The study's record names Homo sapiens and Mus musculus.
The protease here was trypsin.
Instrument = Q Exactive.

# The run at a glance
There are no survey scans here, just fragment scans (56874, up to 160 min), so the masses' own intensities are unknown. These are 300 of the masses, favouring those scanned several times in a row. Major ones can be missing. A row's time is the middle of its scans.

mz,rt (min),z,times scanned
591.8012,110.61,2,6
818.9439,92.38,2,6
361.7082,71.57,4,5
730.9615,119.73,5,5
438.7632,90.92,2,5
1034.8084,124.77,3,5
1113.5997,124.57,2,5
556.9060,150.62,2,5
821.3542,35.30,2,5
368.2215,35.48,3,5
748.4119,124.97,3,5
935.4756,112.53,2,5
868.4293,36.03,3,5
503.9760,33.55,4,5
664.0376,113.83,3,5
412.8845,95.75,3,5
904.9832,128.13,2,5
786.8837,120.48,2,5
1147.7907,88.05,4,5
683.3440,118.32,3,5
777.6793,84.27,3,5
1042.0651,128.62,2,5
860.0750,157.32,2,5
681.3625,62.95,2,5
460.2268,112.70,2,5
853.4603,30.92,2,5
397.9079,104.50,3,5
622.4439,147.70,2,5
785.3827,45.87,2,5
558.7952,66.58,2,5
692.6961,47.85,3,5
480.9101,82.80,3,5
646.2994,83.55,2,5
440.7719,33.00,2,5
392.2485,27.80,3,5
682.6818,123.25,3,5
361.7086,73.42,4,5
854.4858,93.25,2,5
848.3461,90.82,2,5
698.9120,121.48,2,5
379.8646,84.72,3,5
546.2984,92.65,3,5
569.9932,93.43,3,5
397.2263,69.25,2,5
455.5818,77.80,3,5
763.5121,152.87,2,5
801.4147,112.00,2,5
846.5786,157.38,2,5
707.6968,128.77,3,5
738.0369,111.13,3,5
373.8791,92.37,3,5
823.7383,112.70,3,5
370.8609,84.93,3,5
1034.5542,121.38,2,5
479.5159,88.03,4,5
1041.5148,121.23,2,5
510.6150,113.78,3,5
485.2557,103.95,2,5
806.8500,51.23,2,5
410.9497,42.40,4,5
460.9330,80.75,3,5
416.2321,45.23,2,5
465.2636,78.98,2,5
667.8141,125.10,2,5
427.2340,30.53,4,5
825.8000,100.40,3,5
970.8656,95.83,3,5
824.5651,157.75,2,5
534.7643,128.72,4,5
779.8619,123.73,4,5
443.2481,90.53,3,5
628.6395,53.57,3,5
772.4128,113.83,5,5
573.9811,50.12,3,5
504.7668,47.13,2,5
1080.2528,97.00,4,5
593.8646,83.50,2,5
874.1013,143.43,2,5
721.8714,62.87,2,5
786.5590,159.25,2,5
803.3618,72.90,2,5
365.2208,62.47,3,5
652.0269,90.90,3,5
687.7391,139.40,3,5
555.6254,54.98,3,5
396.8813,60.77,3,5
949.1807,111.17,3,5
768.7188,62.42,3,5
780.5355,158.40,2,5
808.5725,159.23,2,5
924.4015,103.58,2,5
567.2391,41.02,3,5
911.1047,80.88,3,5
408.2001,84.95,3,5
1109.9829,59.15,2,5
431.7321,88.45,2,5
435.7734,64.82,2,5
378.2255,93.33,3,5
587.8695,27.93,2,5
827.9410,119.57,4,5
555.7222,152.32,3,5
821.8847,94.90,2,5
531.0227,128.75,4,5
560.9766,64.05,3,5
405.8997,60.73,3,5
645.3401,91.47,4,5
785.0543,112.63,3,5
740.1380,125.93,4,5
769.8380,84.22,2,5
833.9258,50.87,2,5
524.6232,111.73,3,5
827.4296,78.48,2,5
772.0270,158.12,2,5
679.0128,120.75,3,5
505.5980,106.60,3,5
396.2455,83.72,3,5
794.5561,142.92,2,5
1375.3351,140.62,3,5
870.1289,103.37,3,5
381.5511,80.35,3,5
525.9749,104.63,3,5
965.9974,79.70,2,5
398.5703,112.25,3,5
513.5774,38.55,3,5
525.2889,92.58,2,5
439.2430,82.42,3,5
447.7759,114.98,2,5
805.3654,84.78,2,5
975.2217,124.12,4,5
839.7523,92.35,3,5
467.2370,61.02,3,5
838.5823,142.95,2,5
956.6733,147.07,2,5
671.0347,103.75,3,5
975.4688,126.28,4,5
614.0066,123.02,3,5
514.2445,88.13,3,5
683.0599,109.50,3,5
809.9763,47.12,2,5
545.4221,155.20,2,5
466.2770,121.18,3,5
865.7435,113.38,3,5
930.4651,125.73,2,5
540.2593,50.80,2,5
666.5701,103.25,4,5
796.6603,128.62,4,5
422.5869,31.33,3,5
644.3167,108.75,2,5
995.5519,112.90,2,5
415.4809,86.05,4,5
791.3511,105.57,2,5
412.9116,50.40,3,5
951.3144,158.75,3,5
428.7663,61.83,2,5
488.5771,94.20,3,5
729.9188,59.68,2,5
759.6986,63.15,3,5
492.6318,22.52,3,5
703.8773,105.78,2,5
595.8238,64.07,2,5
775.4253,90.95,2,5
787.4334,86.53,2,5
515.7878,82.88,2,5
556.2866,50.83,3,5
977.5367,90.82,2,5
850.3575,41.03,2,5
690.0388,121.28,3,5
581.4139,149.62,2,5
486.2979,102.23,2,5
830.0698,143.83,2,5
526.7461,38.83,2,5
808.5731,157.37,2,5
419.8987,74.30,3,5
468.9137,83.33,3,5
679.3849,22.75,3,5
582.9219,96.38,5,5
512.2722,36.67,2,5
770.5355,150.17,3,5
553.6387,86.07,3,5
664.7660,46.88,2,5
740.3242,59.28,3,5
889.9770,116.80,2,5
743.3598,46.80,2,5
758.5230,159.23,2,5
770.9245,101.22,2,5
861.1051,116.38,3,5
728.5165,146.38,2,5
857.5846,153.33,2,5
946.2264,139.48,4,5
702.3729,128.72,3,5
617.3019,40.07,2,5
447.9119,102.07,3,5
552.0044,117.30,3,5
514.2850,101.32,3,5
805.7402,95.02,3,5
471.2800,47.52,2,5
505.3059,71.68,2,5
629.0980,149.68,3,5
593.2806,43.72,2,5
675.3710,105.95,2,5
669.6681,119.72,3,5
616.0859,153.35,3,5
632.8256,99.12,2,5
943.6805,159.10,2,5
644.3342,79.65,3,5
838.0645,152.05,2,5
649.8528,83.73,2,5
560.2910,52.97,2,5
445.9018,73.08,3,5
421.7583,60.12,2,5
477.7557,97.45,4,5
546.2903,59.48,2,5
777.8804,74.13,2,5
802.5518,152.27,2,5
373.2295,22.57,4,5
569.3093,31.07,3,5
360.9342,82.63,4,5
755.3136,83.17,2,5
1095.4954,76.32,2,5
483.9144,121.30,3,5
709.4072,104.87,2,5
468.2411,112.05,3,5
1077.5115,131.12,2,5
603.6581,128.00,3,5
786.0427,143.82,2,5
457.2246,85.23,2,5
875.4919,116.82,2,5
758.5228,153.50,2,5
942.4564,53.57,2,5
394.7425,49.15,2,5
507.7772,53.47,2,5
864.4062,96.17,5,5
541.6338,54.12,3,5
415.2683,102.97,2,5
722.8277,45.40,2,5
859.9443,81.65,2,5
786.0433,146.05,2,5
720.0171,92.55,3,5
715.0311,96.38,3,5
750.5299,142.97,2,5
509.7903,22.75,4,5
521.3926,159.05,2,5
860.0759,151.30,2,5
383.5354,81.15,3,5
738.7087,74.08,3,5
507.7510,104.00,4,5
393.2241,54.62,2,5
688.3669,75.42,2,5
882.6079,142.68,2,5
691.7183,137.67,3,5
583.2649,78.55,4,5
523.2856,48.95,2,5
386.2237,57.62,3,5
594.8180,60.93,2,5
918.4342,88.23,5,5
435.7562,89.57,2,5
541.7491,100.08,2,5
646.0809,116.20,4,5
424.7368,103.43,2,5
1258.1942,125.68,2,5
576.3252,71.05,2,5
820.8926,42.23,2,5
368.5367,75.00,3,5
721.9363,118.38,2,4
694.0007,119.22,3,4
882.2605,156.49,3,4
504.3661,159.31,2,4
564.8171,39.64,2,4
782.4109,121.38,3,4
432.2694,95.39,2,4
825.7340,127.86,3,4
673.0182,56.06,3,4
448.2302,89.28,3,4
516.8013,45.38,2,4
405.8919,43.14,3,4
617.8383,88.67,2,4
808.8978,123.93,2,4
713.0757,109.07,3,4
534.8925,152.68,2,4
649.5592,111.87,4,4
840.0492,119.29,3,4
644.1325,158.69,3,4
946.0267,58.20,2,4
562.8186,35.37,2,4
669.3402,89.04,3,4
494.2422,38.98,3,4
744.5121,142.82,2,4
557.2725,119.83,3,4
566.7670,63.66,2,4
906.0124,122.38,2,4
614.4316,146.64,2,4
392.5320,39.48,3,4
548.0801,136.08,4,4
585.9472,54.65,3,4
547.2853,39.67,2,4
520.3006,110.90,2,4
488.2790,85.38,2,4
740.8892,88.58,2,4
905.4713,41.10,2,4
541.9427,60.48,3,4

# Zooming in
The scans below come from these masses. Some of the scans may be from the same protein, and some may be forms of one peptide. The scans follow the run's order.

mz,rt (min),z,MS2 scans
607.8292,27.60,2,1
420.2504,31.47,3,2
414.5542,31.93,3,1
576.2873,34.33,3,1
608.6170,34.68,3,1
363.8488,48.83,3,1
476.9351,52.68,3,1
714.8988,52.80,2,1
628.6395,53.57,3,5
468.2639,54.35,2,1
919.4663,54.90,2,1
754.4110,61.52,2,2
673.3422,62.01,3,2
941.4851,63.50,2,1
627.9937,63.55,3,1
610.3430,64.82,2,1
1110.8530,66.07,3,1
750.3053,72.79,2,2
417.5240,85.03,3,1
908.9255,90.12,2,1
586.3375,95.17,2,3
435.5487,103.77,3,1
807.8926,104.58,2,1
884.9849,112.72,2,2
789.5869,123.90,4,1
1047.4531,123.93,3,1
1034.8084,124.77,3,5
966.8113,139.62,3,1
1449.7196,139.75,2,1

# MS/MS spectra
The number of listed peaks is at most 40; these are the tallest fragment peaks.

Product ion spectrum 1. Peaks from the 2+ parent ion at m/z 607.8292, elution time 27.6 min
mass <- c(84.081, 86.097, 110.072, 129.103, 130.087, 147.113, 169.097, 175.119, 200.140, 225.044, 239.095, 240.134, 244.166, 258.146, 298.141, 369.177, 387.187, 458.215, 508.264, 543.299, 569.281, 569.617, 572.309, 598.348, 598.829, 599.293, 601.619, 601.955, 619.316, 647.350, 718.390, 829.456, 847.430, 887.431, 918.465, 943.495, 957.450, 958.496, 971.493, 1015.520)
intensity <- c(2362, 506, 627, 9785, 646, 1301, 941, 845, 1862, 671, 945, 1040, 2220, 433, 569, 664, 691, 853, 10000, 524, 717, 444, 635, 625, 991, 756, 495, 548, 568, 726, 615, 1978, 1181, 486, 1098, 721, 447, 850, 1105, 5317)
Peptide: unassigned

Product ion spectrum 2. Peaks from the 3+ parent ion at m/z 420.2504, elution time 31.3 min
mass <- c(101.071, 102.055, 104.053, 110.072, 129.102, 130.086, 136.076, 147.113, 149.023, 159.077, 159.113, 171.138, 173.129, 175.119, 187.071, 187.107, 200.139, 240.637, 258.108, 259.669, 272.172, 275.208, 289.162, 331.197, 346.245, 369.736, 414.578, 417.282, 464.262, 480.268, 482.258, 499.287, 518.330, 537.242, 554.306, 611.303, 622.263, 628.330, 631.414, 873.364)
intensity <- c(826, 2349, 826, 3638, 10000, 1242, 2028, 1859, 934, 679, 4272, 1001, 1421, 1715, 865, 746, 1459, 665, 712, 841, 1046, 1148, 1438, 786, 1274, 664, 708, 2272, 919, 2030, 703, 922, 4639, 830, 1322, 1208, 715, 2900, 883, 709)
Peptide: KIEQELTAAKK [0.99]
Protein: Charged multivesicular body protein 4b (CHMP4B, Q9H444)
Annotated peaks:
imm. Q 101.07
imm. E 102.06
y1-H2O 129.10
y1-NH3 130.09
y1 147.11
y5^2 259.67
y2 275.21
y3 346.25
parent-NH3^3 414.58
y4 417.28
b4-NH3 482.26
b4 499.29
y5 518.33
b5-NH3 611.30
b5 628.33
y6 631.41

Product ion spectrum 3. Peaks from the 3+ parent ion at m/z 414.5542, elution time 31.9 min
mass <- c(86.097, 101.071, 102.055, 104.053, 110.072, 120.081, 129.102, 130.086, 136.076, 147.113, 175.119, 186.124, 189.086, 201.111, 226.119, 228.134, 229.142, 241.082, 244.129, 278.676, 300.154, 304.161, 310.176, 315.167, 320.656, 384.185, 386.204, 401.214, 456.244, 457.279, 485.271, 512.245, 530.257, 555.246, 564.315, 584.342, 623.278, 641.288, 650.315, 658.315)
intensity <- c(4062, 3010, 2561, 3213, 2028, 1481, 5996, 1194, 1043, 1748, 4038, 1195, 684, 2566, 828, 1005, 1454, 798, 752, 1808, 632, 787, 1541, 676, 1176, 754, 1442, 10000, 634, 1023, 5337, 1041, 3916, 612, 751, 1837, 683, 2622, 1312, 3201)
Peptide: GKEAVVQEPER [0.99]
Protein: Probable ATP-dependent RNA helicase DDX27 (DDX27, Q96GQ7)
Annotated peaks:
imm. Q 101.07
imm. E 102.06
y1 175.12
b2 186.12
y3^2 201.11
int. VQ 228.13
int. EAV 300.15
y2 304.16
b3 315.17
y5-H2O^2 320.66
y3-NH3 384.19
b4 386.20
y3 401.21
int. VVQE 456.24
a5 457.28
b5 485.27
y4-H2O 512.25
y4 530.26
b6 584.34
y5-NH3 641.29
y5 658.32

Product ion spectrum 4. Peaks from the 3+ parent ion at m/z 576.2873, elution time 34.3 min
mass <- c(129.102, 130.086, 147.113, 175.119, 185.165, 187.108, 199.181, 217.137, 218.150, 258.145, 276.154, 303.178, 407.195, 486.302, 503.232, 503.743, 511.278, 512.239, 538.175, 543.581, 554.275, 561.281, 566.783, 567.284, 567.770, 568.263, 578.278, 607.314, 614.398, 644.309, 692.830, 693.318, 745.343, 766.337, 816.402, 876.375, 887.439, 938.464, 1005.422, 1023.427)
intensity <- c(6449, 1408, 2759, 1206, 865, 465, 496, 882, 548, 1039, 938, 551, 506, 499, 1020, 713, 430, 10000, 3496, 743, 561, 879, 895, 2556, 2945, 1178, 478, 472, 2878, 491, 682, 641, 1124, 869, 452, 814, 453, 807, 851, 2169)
Peptide: DVKPHNVMIDHEHR [0.90]
Protein: Casein kinase II subunit alpha (CSNK2A1, P68400) (or a close relative)
Annotated peaks:
y1 175.12
a2 187.11
b10-NH3^2 566.78
y4 578.28
y10^2 644.31
y11^2 692.83
Probable co-eluting peptide: KGDEDSLMEK, charge 2, m/z 576.27; its peaks: y1 147.11, y2 276.15, y3 407.20, y5 607.31, b8 876.38, b9 1005.42, y9 1023.43

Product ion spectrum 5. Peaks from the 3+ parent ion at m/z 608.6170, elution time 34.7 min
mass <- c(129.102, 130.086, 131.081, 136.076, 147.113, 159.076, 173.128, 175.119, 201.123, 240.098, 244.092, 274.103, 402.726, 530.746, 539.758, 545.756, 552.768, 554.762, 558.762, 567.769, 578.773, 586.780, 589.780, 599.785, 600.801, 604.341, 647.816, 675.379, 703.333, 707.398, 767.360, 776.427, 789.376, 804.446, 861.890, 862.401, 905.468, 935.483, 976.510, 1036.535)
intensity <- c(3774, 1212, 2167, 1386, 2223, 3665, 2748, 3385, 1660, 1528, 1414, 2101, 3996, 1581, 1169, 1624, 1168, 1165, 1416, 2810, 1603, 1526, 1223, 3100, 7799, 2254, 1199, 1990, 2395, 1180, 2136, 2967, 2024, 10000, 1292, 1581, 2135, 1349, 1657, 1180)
Peptide: TGDQQEETMPTKETTK [0.99]
Protein: Mitotic checkpoint serine/threonine-protein kinase BUB1 beta (BUB1B, O60566)
Annotated peaks:
y1-H2O 129.10
y1-NH3 130.09
a2 131.08
y1 147.11
b2 159.08
b3 274.10
y7^2 402.73
y11^2 647.82
y12-NH3^2 703.33
y6 707.40
y13-NH3^2 767.36
y7 804.45
y15^2 861.89
y8 935.48
y9 1036.54

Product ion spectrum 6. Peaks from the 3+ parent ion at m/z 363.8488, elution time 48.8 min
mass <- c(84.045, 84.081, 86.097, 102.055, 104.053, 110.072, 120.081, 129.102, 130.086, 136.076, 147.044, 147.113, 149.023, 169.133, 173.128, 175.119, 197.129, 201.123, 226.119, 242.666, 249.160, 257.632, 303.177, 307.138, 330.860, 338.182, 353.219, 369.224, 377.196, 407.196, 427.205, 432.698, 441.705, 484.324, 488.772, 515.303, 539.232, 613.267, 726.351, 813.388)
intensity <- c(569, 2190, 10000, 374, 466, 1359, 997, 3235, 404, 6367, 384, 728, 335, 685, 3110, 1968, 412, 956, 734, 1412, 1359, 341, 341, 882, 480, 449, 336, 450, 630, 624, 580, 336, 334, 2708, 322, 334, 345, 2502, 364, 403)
Peptide: YLSLGEHDR [0.99]
Protein: MAP kinase-activating death domain protein (MADD, Q8WXG6)
Annotated peaks:
imm. E-H2O 84.05
imm. L/I 86.10
imm. E 102.06
imm. H 110.07
imm. Y 136.08
int. LS-CO 173.13
y1 175.12
int. LS 201.12
a2 249.16
y5^2 307.14
y7^2 407.20
y3 427.21
y5 613.27
y6 726.35
y7 813.39

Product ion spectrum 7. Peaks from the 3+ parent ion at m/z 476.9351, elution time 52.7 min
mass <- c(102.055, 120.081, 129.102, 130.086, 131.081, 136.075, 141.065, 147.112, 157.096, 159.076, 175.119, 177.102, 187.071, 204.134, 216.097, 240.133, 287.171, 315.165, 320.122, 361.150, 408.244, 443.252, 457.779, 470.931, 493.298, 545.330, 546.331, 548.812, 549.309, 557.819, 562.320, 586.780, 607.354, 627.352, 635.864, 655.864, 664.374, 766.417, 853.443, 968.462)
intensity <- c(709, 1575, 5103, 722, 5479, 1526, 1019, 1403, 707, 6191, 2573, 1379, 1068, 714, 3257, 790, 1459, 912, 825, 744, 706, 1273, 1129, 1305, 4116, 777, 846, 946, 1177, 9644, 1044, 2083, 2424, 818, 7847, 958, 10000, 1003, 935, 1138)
Peptide: TGGVEAVKNELRR [0.99]
Protein: Actin nucleation-promoting factor WASL (WASL, O00401)
Annotated peaks:
imm. E 102.06
int. GV-CO 129.10
a2 131.08
b2-H2O 141.07
int. GV 157.10
b2 159.08
y1 175.12
b3 216.10
a4 287.17
b4 315.17
y6^2 408.24
y12^3 443.25
y7^2 457.78
parent-H2O^3 470.93
y8^2 493.30
y9-H2O^2 548.81
y9-NH3^2 549.31
y9^2 557.82
y10^2 607.35
y11-NH3^2 627.35
y11^2 635.86
y12-NH3^2 655.86
y12^2 664.37
b10-NH3 968.46

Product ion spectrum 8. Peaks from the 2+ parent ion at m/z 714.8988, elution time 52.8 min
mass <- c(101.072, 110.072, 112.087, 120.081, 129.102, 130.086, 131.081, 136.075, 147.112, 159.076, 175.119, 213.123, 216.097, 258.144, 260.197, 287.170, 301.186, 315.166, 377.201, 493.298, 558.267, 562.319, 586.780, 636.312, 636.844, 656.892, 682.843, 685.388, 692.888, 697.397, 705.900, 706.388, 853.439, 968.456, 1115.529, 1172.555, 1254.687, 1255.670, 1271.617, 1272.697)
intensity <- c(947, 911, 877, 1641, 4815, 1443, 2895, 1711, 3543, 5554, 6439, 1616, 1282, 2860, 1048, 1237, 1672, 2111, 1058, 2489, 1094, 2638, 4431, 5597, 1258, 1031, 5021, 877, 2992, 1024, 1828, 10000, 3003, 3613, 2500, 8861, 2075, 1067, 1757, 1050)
The same neutral mass as scan 7, at another charge and at about the same time. Recurring here: scan 7's b2, b3, b4, y1 and y8^2.
Peptide: TGGVEAVKNELRR [0.90]
Protein: Actin nucleation-promoting factor WASL (WASL, O00401)
Annotated peaks:
imm. R-NH3 112.09
a2 131.08
b2 159.08
y1 175.12
b3 216.10
a4 287.17
b4 315.17
y8^2 493.30
parent-NH3^2 706.39
b12 1254.69
Probable co-eluting peptide: SAVGFDYQGKTEK, charge 2, m/z 715.35; its peaks: y1 147.11, b3 258.14, y3 377.20, y5 562.32, y7 853.44, y9 1115.53, y10 1172.56, y11 1271.62

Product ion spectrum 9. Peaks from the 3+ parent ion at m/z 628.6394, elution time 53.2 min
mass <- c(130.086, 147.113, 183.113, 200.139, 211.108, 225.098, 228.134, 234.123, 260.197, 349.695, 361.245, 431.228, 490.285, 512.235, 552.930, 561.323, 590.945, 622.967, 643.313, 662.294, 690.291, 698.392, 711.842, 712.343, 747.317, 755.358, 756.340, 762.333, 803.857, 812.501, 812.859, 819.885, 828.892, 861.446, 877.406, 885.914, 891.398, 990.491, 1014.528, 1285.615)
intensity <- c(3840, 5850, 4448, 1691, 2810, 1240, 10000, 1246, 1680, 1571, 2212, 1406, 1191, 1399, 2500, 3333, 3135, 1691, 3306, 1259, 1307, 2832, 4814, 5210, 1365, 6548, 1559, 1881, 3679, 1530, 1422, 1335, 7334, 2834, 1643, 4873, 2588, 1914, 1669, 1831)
Peptide: LNFSHGTHEYHAETIK [0.99]
Protein: Pyruvate kinase PKM (PKM, P14618)
Annotated peaks:
y1-NH3 130.09
y1 147.11
a2 200.14
b2-NH3 211.11
int. SH 225.10
b2 228.13
y2 260.20
y6^2 349.70
y3 361.25
y7^2 431.23
y4 490.29
b9^2 512.24
y14^3 552.93
y5 561.32
y15^3 590.95
parent-NH3^3 622.97
y11^2 643.31
b11^2 662.29
y12^2 711.84
y12^2+i 712.34
y13^2 755.36
b13^2 762.33
b14-H2O^2 803.86
b14^2 812.86
y14-H2O^2 819.89
y14^2 828.89
y7 861.45
y15^2 885.91
y8 990.49
y11 1285.62

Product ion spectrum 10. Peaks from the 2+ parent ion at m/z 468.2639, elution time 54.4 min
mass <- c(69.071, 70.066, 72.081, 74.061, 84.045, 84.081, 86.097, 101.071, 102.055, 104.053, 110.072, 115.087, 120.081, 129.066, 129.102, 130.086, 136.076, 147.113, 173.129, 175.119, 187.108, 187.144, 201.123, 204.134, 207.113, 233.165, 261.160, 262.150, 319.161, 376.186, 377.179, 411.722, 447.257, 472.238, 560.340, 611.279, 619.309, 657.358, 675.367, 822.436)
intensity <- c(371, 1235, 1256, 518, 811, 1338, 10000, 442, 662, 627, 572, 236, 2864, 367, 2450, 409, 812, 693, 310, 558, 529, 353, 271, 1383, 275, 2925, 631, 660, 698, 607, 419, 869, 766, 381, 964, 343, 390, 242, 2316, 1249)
Peptide: IFDIKDGK [0.99]
Protein: Actin nucleation-promoting factor WASL (WASL, O00401)
Annotated peaks:
imm. K-NH3 84.08
imm. L/I 86.10
imm. F 120.08
y1-H2O 129.10
y1-NH3 130.09
y1 147.11
y2-NH3 187.11
y2 204.13
a2 233.17
b2 261.16
y3 319.16
b3 376.19
y7^2 411.72
y4 447.26
int. DIKD 472.24
y5 560.34
y6-H2O 657.36
y6 675.37
y7 822.44

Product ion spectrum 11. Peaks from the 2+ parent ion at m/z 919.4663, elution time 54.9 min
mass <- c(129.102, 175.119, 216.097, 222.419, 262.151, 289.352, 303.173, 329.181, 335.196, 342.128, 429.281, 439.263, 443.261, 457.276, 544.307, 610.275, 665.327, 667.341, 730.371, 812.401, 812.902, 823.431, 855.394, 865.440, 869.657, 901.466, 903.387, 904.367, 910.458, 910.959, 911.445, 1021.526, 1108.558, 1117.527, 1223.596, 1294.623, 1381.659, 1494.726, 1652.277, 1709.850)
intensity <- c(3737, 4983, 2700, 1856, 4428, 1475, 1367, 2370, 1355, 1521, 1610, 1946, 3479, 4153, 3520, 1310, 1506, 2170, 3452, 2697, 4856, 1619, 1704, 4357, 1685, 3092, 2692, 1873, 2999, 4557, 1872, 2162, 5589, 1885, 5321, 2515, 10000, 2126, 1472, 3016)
Peptide: KSQISADSGVSLTSSSQR [0.99]
Protein: MAP kinase-activating death domain protein (MADD, Q8WXG6)
Annotated peaks:
y1 175.12
int. SQ 216.10
y2 303.17
int. SQI 329.18
a4 429.28
b4-H2O 439.26
b4 457.28
b5 544.31
y6 665.33
b7 730.37
y8 865.44
parent-H2O^2 910.46
parent-NH3^2 910.96
y10 1021.53
y11 1108.56
y12 1223.60
y13 1294.62
y14 1381.66
y15 1494.73
y17 1709.85

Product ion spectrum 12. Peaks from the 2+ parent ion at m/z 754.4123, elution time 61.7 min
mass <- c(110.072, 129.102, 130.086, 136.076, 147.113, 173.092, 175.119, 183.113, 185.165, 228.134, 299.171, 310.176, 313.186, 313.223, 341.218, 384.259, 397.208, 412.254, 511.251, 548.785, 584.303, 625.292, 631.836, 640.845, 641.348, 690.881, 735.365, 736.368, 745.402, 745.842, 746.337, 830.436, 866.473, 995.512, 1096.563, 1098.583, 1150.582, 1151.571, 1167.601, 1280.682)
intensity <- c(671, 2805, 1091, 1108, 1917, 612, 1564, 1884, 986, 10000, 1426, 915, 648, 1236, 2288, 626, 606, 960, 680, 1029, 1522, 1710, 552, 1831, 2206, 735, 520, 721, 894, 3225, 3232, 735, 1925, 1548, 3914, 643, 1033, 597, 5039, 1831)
Peptide: GAVIATELKNNSYK [0.99]
Protein: Eukaryotic translation initiation factor 3 subunit D (EIF3D, O15371)
Annotated peaks:
y1-H2O 129.10
y1-NH3 130.09
imm. Y 136.08
y1 147.11
int. AT 173.09
b3 228.13
y2 310.18
a4 313.22
b4 341.22
a5 384.26
y3 397.21
b5 412.25
y4 511.25
y9^2 548.79
y10^2 584.30
y5 625.29
y11-H2O^2 631.84
y11^2 640.85
y11^2+i 641.35
y6-NH3 736.37
parent-H2O^2 745.40
y7 866.47
y8 995.51
y9 1096.56
y10-NH3 1150.58
y10 1167.60
y11 1280.68

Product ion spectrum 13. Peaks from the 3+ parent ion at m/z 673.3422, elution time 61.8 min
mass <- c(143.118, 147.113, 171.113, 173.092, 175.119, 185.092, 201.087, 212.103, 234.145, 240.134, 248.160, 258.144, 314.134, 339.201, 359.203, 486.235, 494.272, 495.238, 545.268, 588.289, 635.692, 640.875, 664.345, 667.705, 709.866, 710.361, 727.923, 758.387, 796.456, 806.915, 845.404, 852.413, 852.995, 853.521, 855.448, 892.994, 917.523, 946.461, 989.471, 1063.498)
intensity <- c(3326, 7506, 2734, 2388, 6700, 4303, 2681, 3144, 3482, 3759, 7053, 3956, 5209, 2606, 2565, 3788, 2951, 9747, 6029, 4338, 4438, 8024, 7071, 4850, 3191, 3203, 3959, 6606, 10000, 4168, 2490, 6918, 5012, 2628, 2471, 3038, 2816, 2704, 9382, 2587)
Peptide: GGPPPPPPPPHN[Deamidated]SGPPPPPAR [0.70]
Protein: Actin nucleation-promoting factor WASL (WASL, O00401), if the peptide is right
Annotated peaks:
y1 175.12
b3 212.10
y14^2 709.87
y15^2 758.39
y16^2 806.92
y17^2 855.45

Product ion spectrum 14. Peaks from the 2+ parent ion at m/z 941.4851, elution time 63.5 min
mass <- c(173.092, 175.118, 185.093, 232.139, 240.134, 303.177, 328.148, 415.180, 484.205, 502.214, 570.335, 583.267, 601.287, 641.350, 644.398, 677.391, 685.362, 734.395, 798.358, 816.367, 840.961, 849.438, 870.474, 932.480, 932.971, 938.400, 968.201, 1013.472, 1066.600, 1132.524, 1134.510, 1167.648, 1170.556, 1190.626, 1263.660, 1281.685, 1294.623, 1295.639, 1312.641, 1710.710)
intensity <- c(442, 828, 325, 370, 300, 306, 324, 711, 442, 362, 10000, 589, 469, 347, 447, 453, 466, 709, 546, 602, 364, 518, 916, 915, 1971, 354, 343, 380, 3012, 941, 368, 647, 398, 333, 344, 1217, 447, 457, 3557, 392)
Peptide: SPTESVNTPVGKDPGLAGR [0.99]
Protein: MAP kinase-activating death domain protein (MADD, Q8WXG6)
Annotated peaks:
y1 175.12
b2 185.09
y2 232.14
y3 303.18
int. PTE 328.15
b4 415.18
b5-H2O 484.21
b5 502.21
y6 570.34
b6-H2O 583.27
b6 601.29
y13^2 641.35
y7 685.36
y15^2 734.40
b8-H2O 798.36
b8 816.37
y17^2 849.44
y9 870.47
parent-H2O^2 932.48
parent-NH3^2 932.97
y11 1066.60
y12 1167.65
y13-H2O 1263.66
y13 1281.69
b13-H2O 1294.62
b13 1312.64

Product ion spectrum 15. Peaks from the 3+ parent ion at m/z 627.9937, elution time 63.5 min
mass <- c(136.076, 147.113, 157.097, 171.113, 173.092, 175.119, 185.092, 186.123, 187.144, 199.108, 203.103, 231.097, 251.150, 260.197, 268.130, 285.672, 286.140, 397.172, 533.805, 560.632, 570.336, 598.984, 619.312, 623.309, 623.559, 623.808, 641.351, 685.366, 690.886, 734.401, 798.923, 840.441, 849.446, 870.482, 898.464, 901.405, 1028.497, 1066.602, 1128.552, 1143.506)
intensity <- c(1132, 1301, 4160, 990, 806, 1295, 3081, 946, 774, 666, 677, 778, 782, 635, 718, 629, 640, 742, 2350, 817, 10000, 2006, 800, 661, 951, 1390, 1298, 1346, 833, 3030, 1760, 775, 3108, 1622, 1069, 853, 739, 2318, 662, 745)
Same neutral mass as scan 14, in a different charge state and at about the same time. Recurring here: scan 14's y1, y6, y7, y9, y11, y13^2, y15^2 and y17^2.
Peptide: SPTESVNTPVGKDPGLAGR [0.99]
Protein: MAP kinase-activating death domain protein (MADD, Q8WXG6)
Annotated peaks:
a2 157.10
int. GL 171.11
y1 175.12
b2 185.09
int. GK 186.12
int. PT 199.11
int. TE-CO 203.10
int. TE 231.10
b3-H2O 268.13
y6^2 285.67
b3 286.14
b4-H2O 397.17
y11^2 533.81
y6 570.34
y18^3 598.98
y13^2 641.35
y7 685.37
y14^2 690.89
y15^2 734.40
y16^2 798.92
y17-H2O^2 840.44
y17^2 849.45
y9 870.48
y11 1066.60

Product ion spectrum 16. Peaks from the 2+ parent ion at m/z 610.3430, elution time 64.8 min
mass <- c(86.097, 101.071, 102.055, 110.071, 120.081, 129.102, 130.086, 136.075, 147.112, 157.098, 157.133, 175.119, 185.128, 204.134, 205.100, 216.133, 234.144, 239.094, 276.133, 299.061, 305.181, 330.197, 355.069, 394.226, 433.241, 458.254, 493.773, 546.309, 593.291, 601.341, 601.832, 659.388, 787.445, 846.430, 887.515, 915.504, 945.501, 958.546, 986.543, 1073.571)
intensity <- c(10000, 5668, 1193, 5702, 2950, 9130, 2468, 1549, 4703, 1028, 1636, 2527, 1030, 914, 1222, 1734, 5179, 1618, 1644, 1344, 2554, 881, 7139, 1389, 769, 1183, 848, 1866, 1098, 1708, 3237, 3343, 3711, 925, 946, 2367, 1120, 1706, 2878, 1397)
Peptide: RLEFLQQASK [0.99]
Protein: Protein phosphatase 1 regulatory subunit 15B (PPP1R15B, Q5SWA1)
Annotated peaks:
imm. L/I 86.10
imm. Q 101.07
imm. E 102.06
imm. F 120.08
y1-H2O 129.10
y1-NH3 130.09
y1 147.11
y2-H2O 216.13
y2 234.14
y3 305.18
b5^2 330.20
b6^2 394.23
y4 433.24
b7^2 458.25
b8^2 493.77
b4 546.31
parent-H2O^2 601.34
parent-NH3^2 601.83
b5 659.39
b6 787.45
b7 915.50
a8 958.55
b8 986.54
b9 1073.57

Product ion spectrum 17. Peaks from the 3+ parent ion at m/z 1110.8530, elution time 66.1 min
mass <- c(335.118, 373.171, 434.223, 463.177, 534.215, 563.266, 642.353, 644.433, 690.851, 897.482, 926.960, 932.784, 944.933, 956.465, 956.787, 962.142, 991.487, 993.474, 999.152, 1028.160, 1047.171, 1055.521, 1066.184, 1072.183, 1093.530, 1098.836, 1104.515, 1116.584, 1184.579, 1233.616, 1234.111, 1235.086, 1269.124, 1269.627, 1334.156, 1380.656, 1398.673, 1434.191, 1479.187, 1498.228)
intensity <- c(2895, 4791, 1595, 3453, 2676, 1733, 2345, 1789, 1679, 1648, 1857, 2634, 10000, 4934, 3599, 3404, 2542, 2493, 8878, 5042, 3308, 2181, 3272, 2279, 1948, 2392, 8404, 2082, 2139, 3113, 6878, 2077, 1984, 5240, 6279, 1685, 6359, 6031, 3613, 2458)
Peptide: none found

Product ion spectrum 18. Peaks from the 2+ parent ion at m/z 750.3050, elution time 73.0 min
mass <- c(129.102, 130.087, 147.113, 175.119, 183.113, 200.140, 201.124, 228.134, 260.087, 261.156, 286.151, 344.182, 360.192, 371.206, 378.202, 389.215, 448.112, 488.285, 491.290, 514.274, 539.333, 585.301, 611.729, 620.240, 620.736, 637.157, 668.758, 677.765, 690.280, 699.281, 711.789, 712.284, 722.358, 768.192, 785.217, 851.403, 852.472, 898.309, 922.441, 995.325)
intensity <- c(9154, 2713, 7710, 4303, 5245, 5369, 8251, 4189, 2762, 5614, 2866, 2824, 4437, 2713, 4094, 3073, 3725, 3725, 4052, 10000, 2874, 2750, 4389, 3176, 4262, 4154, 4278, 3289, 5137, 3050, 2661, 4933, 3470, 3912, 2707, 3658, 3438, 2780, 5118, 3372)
Peptide: EVDEQMLNVQNK with an iron(III) ion in place of three protons (+52.911 Da); the site is not settled [0.40]
Protein: Tubulin beta chain (TUBB, P07437) (or a close relative), if the peptide is right
Annotated peaks:
y1-H2O 129.10
y1-NH3 130.09
y1 147.11
a2 201.12
y2 261.16
y3-H2O 371.21
y3 389.22
y4 488.29
y5-NH3 585.30

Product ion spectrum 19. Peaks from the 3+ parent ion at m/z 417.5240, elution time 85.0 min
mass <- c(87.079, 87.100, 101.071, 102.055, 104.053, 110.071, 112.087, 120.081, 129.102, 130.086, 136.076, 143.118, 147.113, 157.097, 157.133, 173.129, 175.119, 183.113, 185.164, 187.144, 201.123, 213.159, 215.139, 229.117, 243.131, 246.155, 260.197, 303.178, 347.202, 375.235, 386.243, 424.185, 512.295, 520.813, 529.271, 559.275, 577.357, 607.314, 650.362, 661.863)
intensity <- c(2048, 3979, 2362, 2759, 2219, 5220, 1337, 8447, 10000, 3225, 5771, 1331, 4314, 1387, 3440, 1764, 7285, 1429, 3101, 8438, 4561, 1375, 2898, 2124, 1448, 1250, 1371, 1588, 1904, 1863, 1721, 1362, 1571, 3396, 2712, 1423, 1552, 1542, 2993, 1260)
Peptide: LDIDSPPITAR plus an iron(III) ion in place of three protons (+52.911 Da), site not determined [0.40]
Protein: Pyruvate kinase PKM (PKM, P14618), if the peptide is right
Annotated peaks:
imm. R-NH3 112.09
y1 175.12
a2 201.12
b2 229.12
y2 246.16
y3 347.20

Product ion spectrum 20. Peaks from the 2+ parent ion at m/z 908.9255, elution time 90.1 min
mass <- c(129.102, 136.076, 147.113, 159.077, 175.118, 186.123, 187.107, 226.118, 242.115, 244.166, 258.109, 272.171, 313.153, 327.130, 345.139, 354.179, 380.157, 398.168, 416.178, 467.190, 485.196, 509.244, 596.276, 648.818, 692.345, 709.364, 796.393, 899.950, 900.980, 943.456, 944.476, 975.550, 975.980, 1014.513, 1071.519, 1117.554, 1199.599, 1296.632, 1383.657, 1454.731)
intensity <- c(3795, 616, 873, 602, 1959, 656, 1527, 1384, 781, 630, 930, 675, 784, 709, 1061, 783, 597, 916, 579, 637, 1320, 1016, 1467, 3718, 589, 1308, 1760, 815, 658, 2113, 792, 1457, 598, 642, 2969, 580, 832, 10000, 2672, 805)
Peptide: SSTSASPQGAFSLSGYNR [0.99]
Protein: SH3 domain-binding protein 2 (SH3BP2, P78314)
Annotated peaks:
imm. Y 136.08
int. SA 159.08
y1 175.12
int. PQ 226.12
b3-H2O 258.11
b4-H2O 345.14
int. PQGA 354.18
b5-H2O 416.18
y4 509.24
y5 596.28
y12^2 648.82
y13^2 692.35
y6 709.36
y7 796.39
y8 943.46
y9 1014.51
y10 1071.52
y11 1199.60
y12 1296.63
y13 1383.66

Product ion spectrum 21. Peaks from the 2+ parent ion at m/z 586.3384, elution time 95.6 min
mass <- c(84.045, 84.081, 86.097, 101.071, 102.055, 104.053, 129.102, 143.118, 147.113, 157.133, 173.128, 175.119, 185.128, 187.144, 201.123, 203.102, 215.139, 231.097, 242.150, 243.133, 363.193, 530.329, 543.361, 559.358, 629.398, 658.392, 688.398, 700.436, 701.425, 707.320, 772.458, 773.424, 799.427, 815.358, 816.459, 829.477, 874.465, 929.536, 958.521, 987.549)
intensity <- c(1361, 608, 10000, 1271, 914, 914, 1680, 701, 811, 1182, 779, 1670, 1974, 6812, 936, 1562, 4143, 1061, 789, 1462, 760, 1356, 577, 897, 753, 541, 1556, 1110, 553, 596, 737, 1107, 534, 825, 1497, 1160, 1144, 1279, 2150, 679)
Peptide: ELLQESALIR [0.99]
Protein: Heat shock protein 75 kDa, mitochondrial (TRAP1, Q12931)
Annotated peaks:
imm. E-H2O 84.05
imm. L/I 86.10
imm. Q 101.07
a1 102.06
y1 175.12
a2 215.14
b2 243.13
y5 559.36
y6 688.40
y7-NH3 799.43
y7 816.46
y8 929.54
Probable co-eluting peptide: TLEEAVGNIVK, charge 2, m/z 586.83; its peaks: y1 147.11, y5 530.33, y6 629.40, y7 700.44, y8 829.48, y9 958.52

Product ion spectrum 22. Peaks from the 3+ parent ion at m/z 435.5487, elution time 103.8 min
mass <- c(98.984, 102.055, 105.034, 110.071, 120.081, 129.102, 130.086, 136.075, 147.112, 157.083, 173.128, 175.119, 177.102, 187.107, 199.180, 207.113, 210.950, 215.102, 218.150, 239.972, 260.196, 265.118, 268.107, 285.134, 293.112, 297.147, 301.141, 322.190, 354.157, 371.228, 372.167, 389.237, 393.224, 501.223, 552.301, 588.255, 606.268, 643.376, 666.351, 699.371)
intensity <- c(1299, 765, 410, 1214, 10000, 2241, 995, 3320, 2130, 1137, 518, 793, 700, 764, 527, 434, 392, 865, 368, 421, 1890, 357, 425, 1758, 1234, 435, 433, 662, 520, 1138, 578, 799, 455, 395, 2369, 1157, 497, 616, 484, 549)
Peptide: FHSFSFYELK [0.99]
Protein: Interleukin-1 receptor-associated kinase 4 (IRAK4, Q9NWZ3)
Annotated peaks:
imm. E 102.06
imm. H 110.07
imm. F 120.08
y1-H2O 129.10
y1-NH3 130.09
imm. Y 136.08
y1 147.11
y2 260.20
int. YE-CO 265.12
b2 285.13
int. YE 293.11
b3-H2O 354.16
y3-H2O 371.23
b3 372.17
y3 389.24
b4-H2O 501.22
y4 552.30
b5-H2O 588.26
b5 606.27
y5 699.37

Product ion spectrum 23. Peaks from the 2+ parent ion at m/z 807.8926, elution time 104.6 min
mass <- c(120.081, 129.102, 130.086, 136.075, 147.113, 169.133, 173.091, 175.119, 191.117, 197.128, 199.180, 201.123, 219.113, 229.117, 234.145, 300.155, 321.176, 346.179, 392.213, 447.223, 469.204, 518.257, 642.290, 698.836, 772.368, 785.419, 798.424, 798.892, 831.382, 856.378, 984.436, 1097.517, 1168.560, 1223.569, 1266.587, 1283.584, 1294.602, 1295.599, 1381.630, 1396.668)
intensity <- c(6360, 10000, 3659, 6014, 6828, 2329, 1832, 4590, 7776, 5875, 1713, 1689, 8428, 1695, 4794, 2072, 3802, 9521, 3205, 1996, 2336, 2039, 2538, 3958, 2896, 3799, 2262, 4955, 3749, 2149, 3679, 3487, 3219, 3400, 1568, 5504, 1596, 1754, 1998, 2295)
Peptide: AFLDALQNQAEASSK with a sodium ion in place of a proton (+21.982 Da); the site is not settled [0.90]
Protein: Heat shock protein 75 kDa, mitochondrial (TRAP1, Q12931)
Annotated peaks:
imm. F 120.08
y1-H2O 129.10
y1-NH3 130.09
y1 147.11
a2 191.12
int. LD-CO 201.12
b2 219.11
int. LD 229.12
y2 234.15
int. LDA 300.16
y3 321.18
y4 392.21
b4 447.22
b5 518.26
y12^2 642.29
y13^2 698.84
y14^2 772.37
parent-H2O^2 798.89
y8 856.38
y9 984.44
y10 1097.52
y11 1168.56
b11 1223.57
y12 1283.58
b12 1294.60
b12+i 1295.60
b13 1381.63
y13 1396.67

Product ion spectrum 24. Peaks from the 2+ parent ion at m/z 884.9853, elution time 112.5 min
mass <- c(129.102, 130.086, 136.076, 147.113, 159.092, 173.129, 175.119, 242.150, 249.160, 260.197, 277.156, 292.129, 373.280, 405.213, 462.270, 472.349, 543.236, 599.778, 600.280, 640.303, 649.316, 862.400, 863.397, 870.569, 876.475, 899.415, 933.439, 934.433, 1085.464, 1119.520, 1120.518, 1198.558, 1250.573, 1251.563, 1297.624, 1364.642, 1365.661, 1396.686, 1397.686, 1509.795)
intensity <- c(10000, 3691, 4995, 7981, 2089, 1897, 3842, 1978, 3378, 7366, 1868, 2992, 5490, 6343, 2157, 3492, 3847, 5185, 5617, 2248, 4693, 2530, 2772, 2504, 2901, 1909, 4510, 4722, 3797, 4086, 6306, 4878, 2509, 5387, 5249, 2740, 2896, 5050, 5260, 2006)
Peptide: GTMTTGHNVADLVVILK [0.90]
Protein: Interleukin enhancer-binding factor 2 (ILF2, Q12905)
Annotated peaks:
y1-H2O 129.10
y1-NH3 130.09
y1 147.11
y2 260.20
y3 373.28
y4 472.35
b11^2 543.24
b12^2 599.78
b12^2+i 600.28
b13-H2O^2 640.30
b13^2 649.32
y8 870.57
parent-NH3^2 876.48
b9 899.42
b11 1085.46
b12 1198.56
b13 1297.62
b14 1396.69
b14+i 1397.69

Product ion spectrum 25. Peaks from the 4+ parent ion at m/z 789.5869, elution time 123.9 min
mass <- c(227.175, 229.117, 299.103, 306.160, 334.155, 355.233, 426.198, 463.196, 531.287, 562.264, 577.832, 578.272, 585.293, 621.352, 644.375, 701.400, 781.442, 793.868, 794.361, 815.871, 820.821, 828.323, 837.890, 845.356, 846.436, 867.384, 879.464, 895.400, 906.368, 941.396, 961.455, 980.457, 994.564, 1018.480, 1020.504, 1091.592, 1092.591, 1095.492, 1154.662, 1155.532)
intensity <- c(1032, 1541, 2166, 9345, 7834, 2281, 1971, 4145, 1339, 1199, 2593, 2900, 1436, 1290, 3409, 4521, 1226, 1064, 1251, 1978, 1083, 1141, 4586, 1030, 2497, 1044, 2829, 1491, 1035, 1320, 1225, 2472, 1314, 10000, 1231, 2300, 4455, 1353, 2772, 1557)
Peptide: FWEVISDEHGIDPTGTYHGDSDLQLDR plus an iron(III) ion in place of three protons (+52.911 Da), site not determined [0.40]
Protein: Tubulin beta chain (TUBB, P07437), if the peptide is right
Annotated peaks:
int. EV 229.12
a2 306.16
b2 334.16
int. LQL 355.23
b3 463.20
y4 531.29
b4 562.26
y10^2 578.27
y5 644.38
y15^2 837.89
y7 846.44
y16^2 895.40
y25^3 941.40
y8 961.46
y18^2 980.46
y9 1018.48
y10 1155.53

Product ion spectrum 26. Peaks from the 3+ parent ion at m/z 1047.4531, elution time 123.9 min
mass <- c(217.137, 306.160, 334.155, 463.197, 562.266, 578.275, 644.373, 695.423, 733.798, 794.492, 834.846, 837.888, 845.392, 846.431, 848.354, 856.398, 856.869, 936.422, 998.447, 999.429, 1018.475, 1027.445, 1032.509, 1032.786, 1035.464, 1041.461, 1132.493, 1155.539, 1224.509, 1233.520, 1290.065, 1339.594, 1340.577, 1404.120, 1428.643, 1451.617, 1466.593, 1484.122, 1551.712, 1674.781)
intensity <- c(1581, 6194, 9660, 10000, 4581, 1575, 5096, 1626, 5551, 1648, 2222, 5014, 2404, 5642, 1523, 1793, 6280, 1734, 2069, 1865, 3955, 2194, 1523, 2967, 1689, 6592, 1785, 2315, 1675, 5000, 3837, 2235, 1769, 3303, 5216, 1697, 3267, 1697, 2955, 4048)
Peptide: FWEVISDEHGIDPTGTYHGDSDLQLDR, carrying a calcium ion in place of two protons (+37.947 Da) at an undetermined site [0.40]
Protein: Tubulin beta chain (TUBB, P07437), if the peptide is right
Annotated peaks:
a2 306.16
b2 334.16
b3 463.20
b4 562.27
y10^2 578.28
y5 644.37
b12^2 733.80
y15^2 837.89
y7 846.43
y18^2 999.43
y9 1018.48
parent-H2O^3 1041.46
y20^2 1132.49
y10 1155.54
y22-H2O^2 1224.51
y22^2 1233.52
y23^2 1290.07
y24^2 1339.59
y25^2 1404.12
b12 1466.59
y15 1674.78

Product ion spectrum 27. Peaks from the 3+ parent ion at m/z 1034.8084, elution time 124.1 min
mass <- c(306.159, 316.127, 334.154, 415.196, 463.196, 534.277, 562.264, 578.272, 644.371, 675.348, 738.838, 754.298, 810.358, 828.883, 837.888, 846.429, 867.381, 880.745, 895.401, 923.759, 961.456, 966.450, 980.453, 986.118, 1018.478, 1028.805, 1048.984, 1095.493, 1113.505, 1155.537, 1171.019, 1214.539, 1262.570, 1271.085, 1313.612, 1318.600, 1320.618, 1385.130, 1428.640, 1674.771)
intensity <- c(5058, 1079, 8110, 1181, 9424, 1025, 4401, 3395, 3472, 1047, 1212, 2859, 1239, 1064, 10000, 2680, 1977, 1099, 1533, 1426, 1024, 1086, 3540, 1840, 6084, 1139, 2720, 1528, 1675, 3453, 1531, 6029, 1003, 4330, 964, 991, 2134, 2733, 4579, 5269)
Peptide: FWEVISDEHGIDPTGTYHGDSDLQLDR [0.99]
Protein: Tubulin beta chain (TUBB, P07437)
Annotated peaks:
a2 306.16
int. WE 316.13
b2 334.15
int. WEV 415.20
b3 463.20
b4 562.26
y10^2 578.27
y5 644.37
b5 675.35
y13^2 738.84
y15-H2O^2 828.88
y15^2 837.89
y7 846.43
y24^3 880.75
y16^2 895.40
y25^3 923.76
y8 961.46
y18^2 980.45
y9 1018.48
parent-H2O^3 1028.81
y19^2 1048.98
y20^2 1113.51
y10 1155.54
y21^2 1171.02
y22^2 1214.54
y23-NH3^2 1262.57
y23^2 1271.09
b11 1313.61
y11 1318.60
y24^2 1320.62
y25^2 1385.13
b12 1428.64
y15 1674.77

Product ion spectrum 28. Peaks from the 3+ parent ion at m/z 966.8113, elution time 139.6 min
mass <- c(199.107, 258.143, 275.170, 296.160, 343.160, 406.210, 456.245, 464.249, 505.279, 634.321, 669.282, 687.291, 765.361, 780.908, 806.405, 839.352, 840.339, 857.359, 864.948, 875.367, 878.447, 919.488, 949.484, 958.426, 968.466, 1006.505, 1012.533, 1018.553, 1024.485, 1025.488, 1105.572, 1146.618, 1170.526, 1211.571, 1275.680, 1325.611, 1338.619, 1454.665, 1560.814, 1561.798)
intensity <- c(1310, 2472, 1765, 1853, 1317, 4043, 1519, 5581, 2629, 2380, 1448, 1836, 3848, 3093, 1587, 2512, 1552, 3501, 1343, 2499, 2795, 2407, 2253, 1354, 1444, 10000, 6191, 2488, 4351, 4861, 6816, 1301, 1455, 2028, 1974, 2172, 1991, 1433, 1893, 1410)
Peptide: SVADGQESTPPTPAPTSGIVGALMEVMQK [0.99]
Protein: Actin nucleation-promoting factor WASL (WASL, O00401)
Annotated peaks:
int. TP 199.11
b3 258.14
y2 275.17
int. TPP 296.16
int. VADG 343.16
y3 406.21
int. PTSGI 456.25
int. PPTPA 464.25
y4 505.28
y5 634.32
b7-H2O 669.28
b7 687.29
y6 765.36
y15^2 780.91
b9-H2O 857.36
y17^2 864.95
b9 875.37
y7 878.45
y8 949.48
y9 1006.51
y20^2 1012.53
y10 1105.57
b12 1170.53
y12 1275.68
b14 1338.62
y15 1560.81

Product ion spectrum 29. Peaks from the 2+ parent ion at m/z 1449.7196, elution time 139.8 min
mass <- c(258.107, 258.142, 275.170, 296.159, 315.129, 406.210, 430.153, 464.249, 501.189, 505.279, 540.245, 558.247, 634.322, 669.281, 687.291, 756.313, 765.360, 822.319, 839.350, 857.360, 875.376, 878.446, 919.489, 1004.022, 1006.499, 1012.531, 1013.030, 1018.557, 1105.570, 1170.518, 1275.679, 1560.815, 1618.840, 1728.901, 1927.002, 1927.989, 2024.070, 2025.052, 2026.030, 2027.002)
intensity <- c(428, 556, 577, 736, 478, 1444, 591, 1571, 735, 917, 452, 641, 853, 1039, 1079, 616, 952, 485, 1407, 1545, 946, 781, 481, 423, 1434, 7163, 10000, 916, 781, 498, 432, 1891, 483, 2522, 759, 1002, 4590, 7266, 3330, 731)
Same neutral mass as scan 28, at another charge and at about the same time. The peaks in common include that scan's y5, y6, y7, y9, y10, y12, y15 and y20^2.
Peptide: SVADGQESTPPTPAPTSGIVGALMEVMQK [0.99]
Protein: Actin nucleation-promoting factor WASL (WASL, O00401)
Annotated peaks:
int. QE 258.11
b3 258.14
y2 275.17
int. TPP 296.16
int. GQE 315.13
y3 406.21
int. DGQE 430.15
int. PPTPA 464.25
y4 505.28
b6-H2O 540.25
b6 558.25
y5 634.32
b7-H2O 669.28
b7 687.29
b8-H2O 756.31
y6 765.36
b9-H2O 857.36
b9 875.38
y7 878.45
y20-NH3^2 1004.02
y9 1006.50
y20^2 1012.53
y20^2+i 1013.03
y10 1105.57
b12 1170.52
y12 1275.68
y15 1560.82
y17 1728.90
y19 1927.00
y20 2024.07

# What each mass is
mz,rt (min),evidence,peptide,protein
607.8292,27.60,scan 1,unassigned,-
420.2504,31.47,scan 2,KIEQELTAAKK,CHMP4B
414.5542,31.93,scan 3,GKEAVVQEPER,DDX27
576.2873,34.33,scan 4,DVKPHNVMIDHEHR,CSNK2A1 (or a close relative)
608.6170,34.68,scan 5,TGDQQEETMPTKETTK,BUB1B
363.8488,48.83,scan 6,YLSLGEHDR,MADD
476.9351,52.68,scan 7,TGGVEAVKNELRR,WASL
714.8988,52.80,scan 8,TGGVEAVKNELRR,WASL
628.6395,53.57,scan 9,LNFSHGTHEYHAETIK,PKM
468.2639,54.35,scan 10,IFDIKDGK,WASL
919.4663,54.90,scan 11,KSQISADSGVSLTSSSQR,MADD
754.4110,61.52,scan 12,GAVIATELKNNSYK,EIF3D
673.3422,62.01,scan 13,GGPPPPPPPPHN[Deamidated]SGPPPPPAR (uncertain),"WASL, if the peptide is right"
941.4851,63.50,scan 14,SPTESVNTPVGKDPGLAGR,MADD
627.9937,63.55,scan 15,SPTESVNTPVGKDPGLAGR,MADD
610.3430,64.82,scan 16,RLEFLQQASK,PPP1R15B
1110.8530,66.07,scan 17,unassigned,-
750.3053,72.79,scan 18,"EVDEQMLNVQNK and an iron(III) ion in place of three protons (+52.911 Da), position not fixed by the fragments (only a guess)","TUBB (or a close relative), if the peptide is right"
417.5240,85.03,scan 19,"LDIDSPPITAR, carrying an iron(III) ion in place of three protons (+52.911 Da) at an undetermined site (only a guess)","PKM, if the peptide is right"
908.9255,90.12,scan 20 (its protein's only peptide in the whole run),SSTSASPQGAFSLSGYNR,SH3BP2 (rests on one peptide)
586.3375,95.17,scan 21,ELLQESALIR,TRAP1
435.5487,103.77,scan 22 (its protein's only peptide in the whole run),FHSFSFYELK,IRAK4 (rests on one peptide)
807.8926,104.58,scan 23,"AFLDALQNQAEASSK, carrying a sodium ion in place of a proton (+21.982 Da) at an undetermined site",TRAP1
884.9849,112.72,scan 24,GTMTTGHNVADLVVILK,ILF2
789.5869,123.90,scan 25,"FWEVISDEHGIDPTGTYHGDSDLQLDR, carrying an iron(III) ion in place of three protons (+52.911 Da) at an undetermined site (only a guess)","TUBB, if the peptide is right"
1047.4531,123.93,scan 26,"FWEVISDEHGIDPTGTYHGDSDLQLDR, carrying a calcium ion in place of two protons (+37.947 Da) at an undetermined site (only a guess)","TUBB, if the peptide is right"
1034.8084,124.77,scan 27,FWEVISDEHGIDPTGTYHGDSDLQLDR,TUBB
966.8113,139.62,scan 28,SVADGQESTPPTPAPTSGIVGALMEVMQK,WASL
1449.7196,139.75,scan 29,SVADGQESTPPTPAPTSGIVGALMEVMQK,WASL

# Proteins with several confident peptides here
- Scans 6, 11, 14 and 15: 3 peptides of MAP kinase-activating death domain protein (MADD, Q8WXG6). These scans cover residues 1059-1077, 1156-1173 and 1352-1360 of its 1647 residues.
- Scans 7, 8, 10, 28 and 29: 3 peptides of Actin nucleation-promoting factor WASL (WASL, O00401). These scans cover residues 80-87, 262-274 and 449-477 of its 505 residues. Scan 13 may belong here too.
- Scans 21 and 23: 2 peptides of Heat shock protein 75 kDa, mitochondrial (TRAP1, Q12931). These scans cover residues 182-196 and 403-412 of its 704 residues.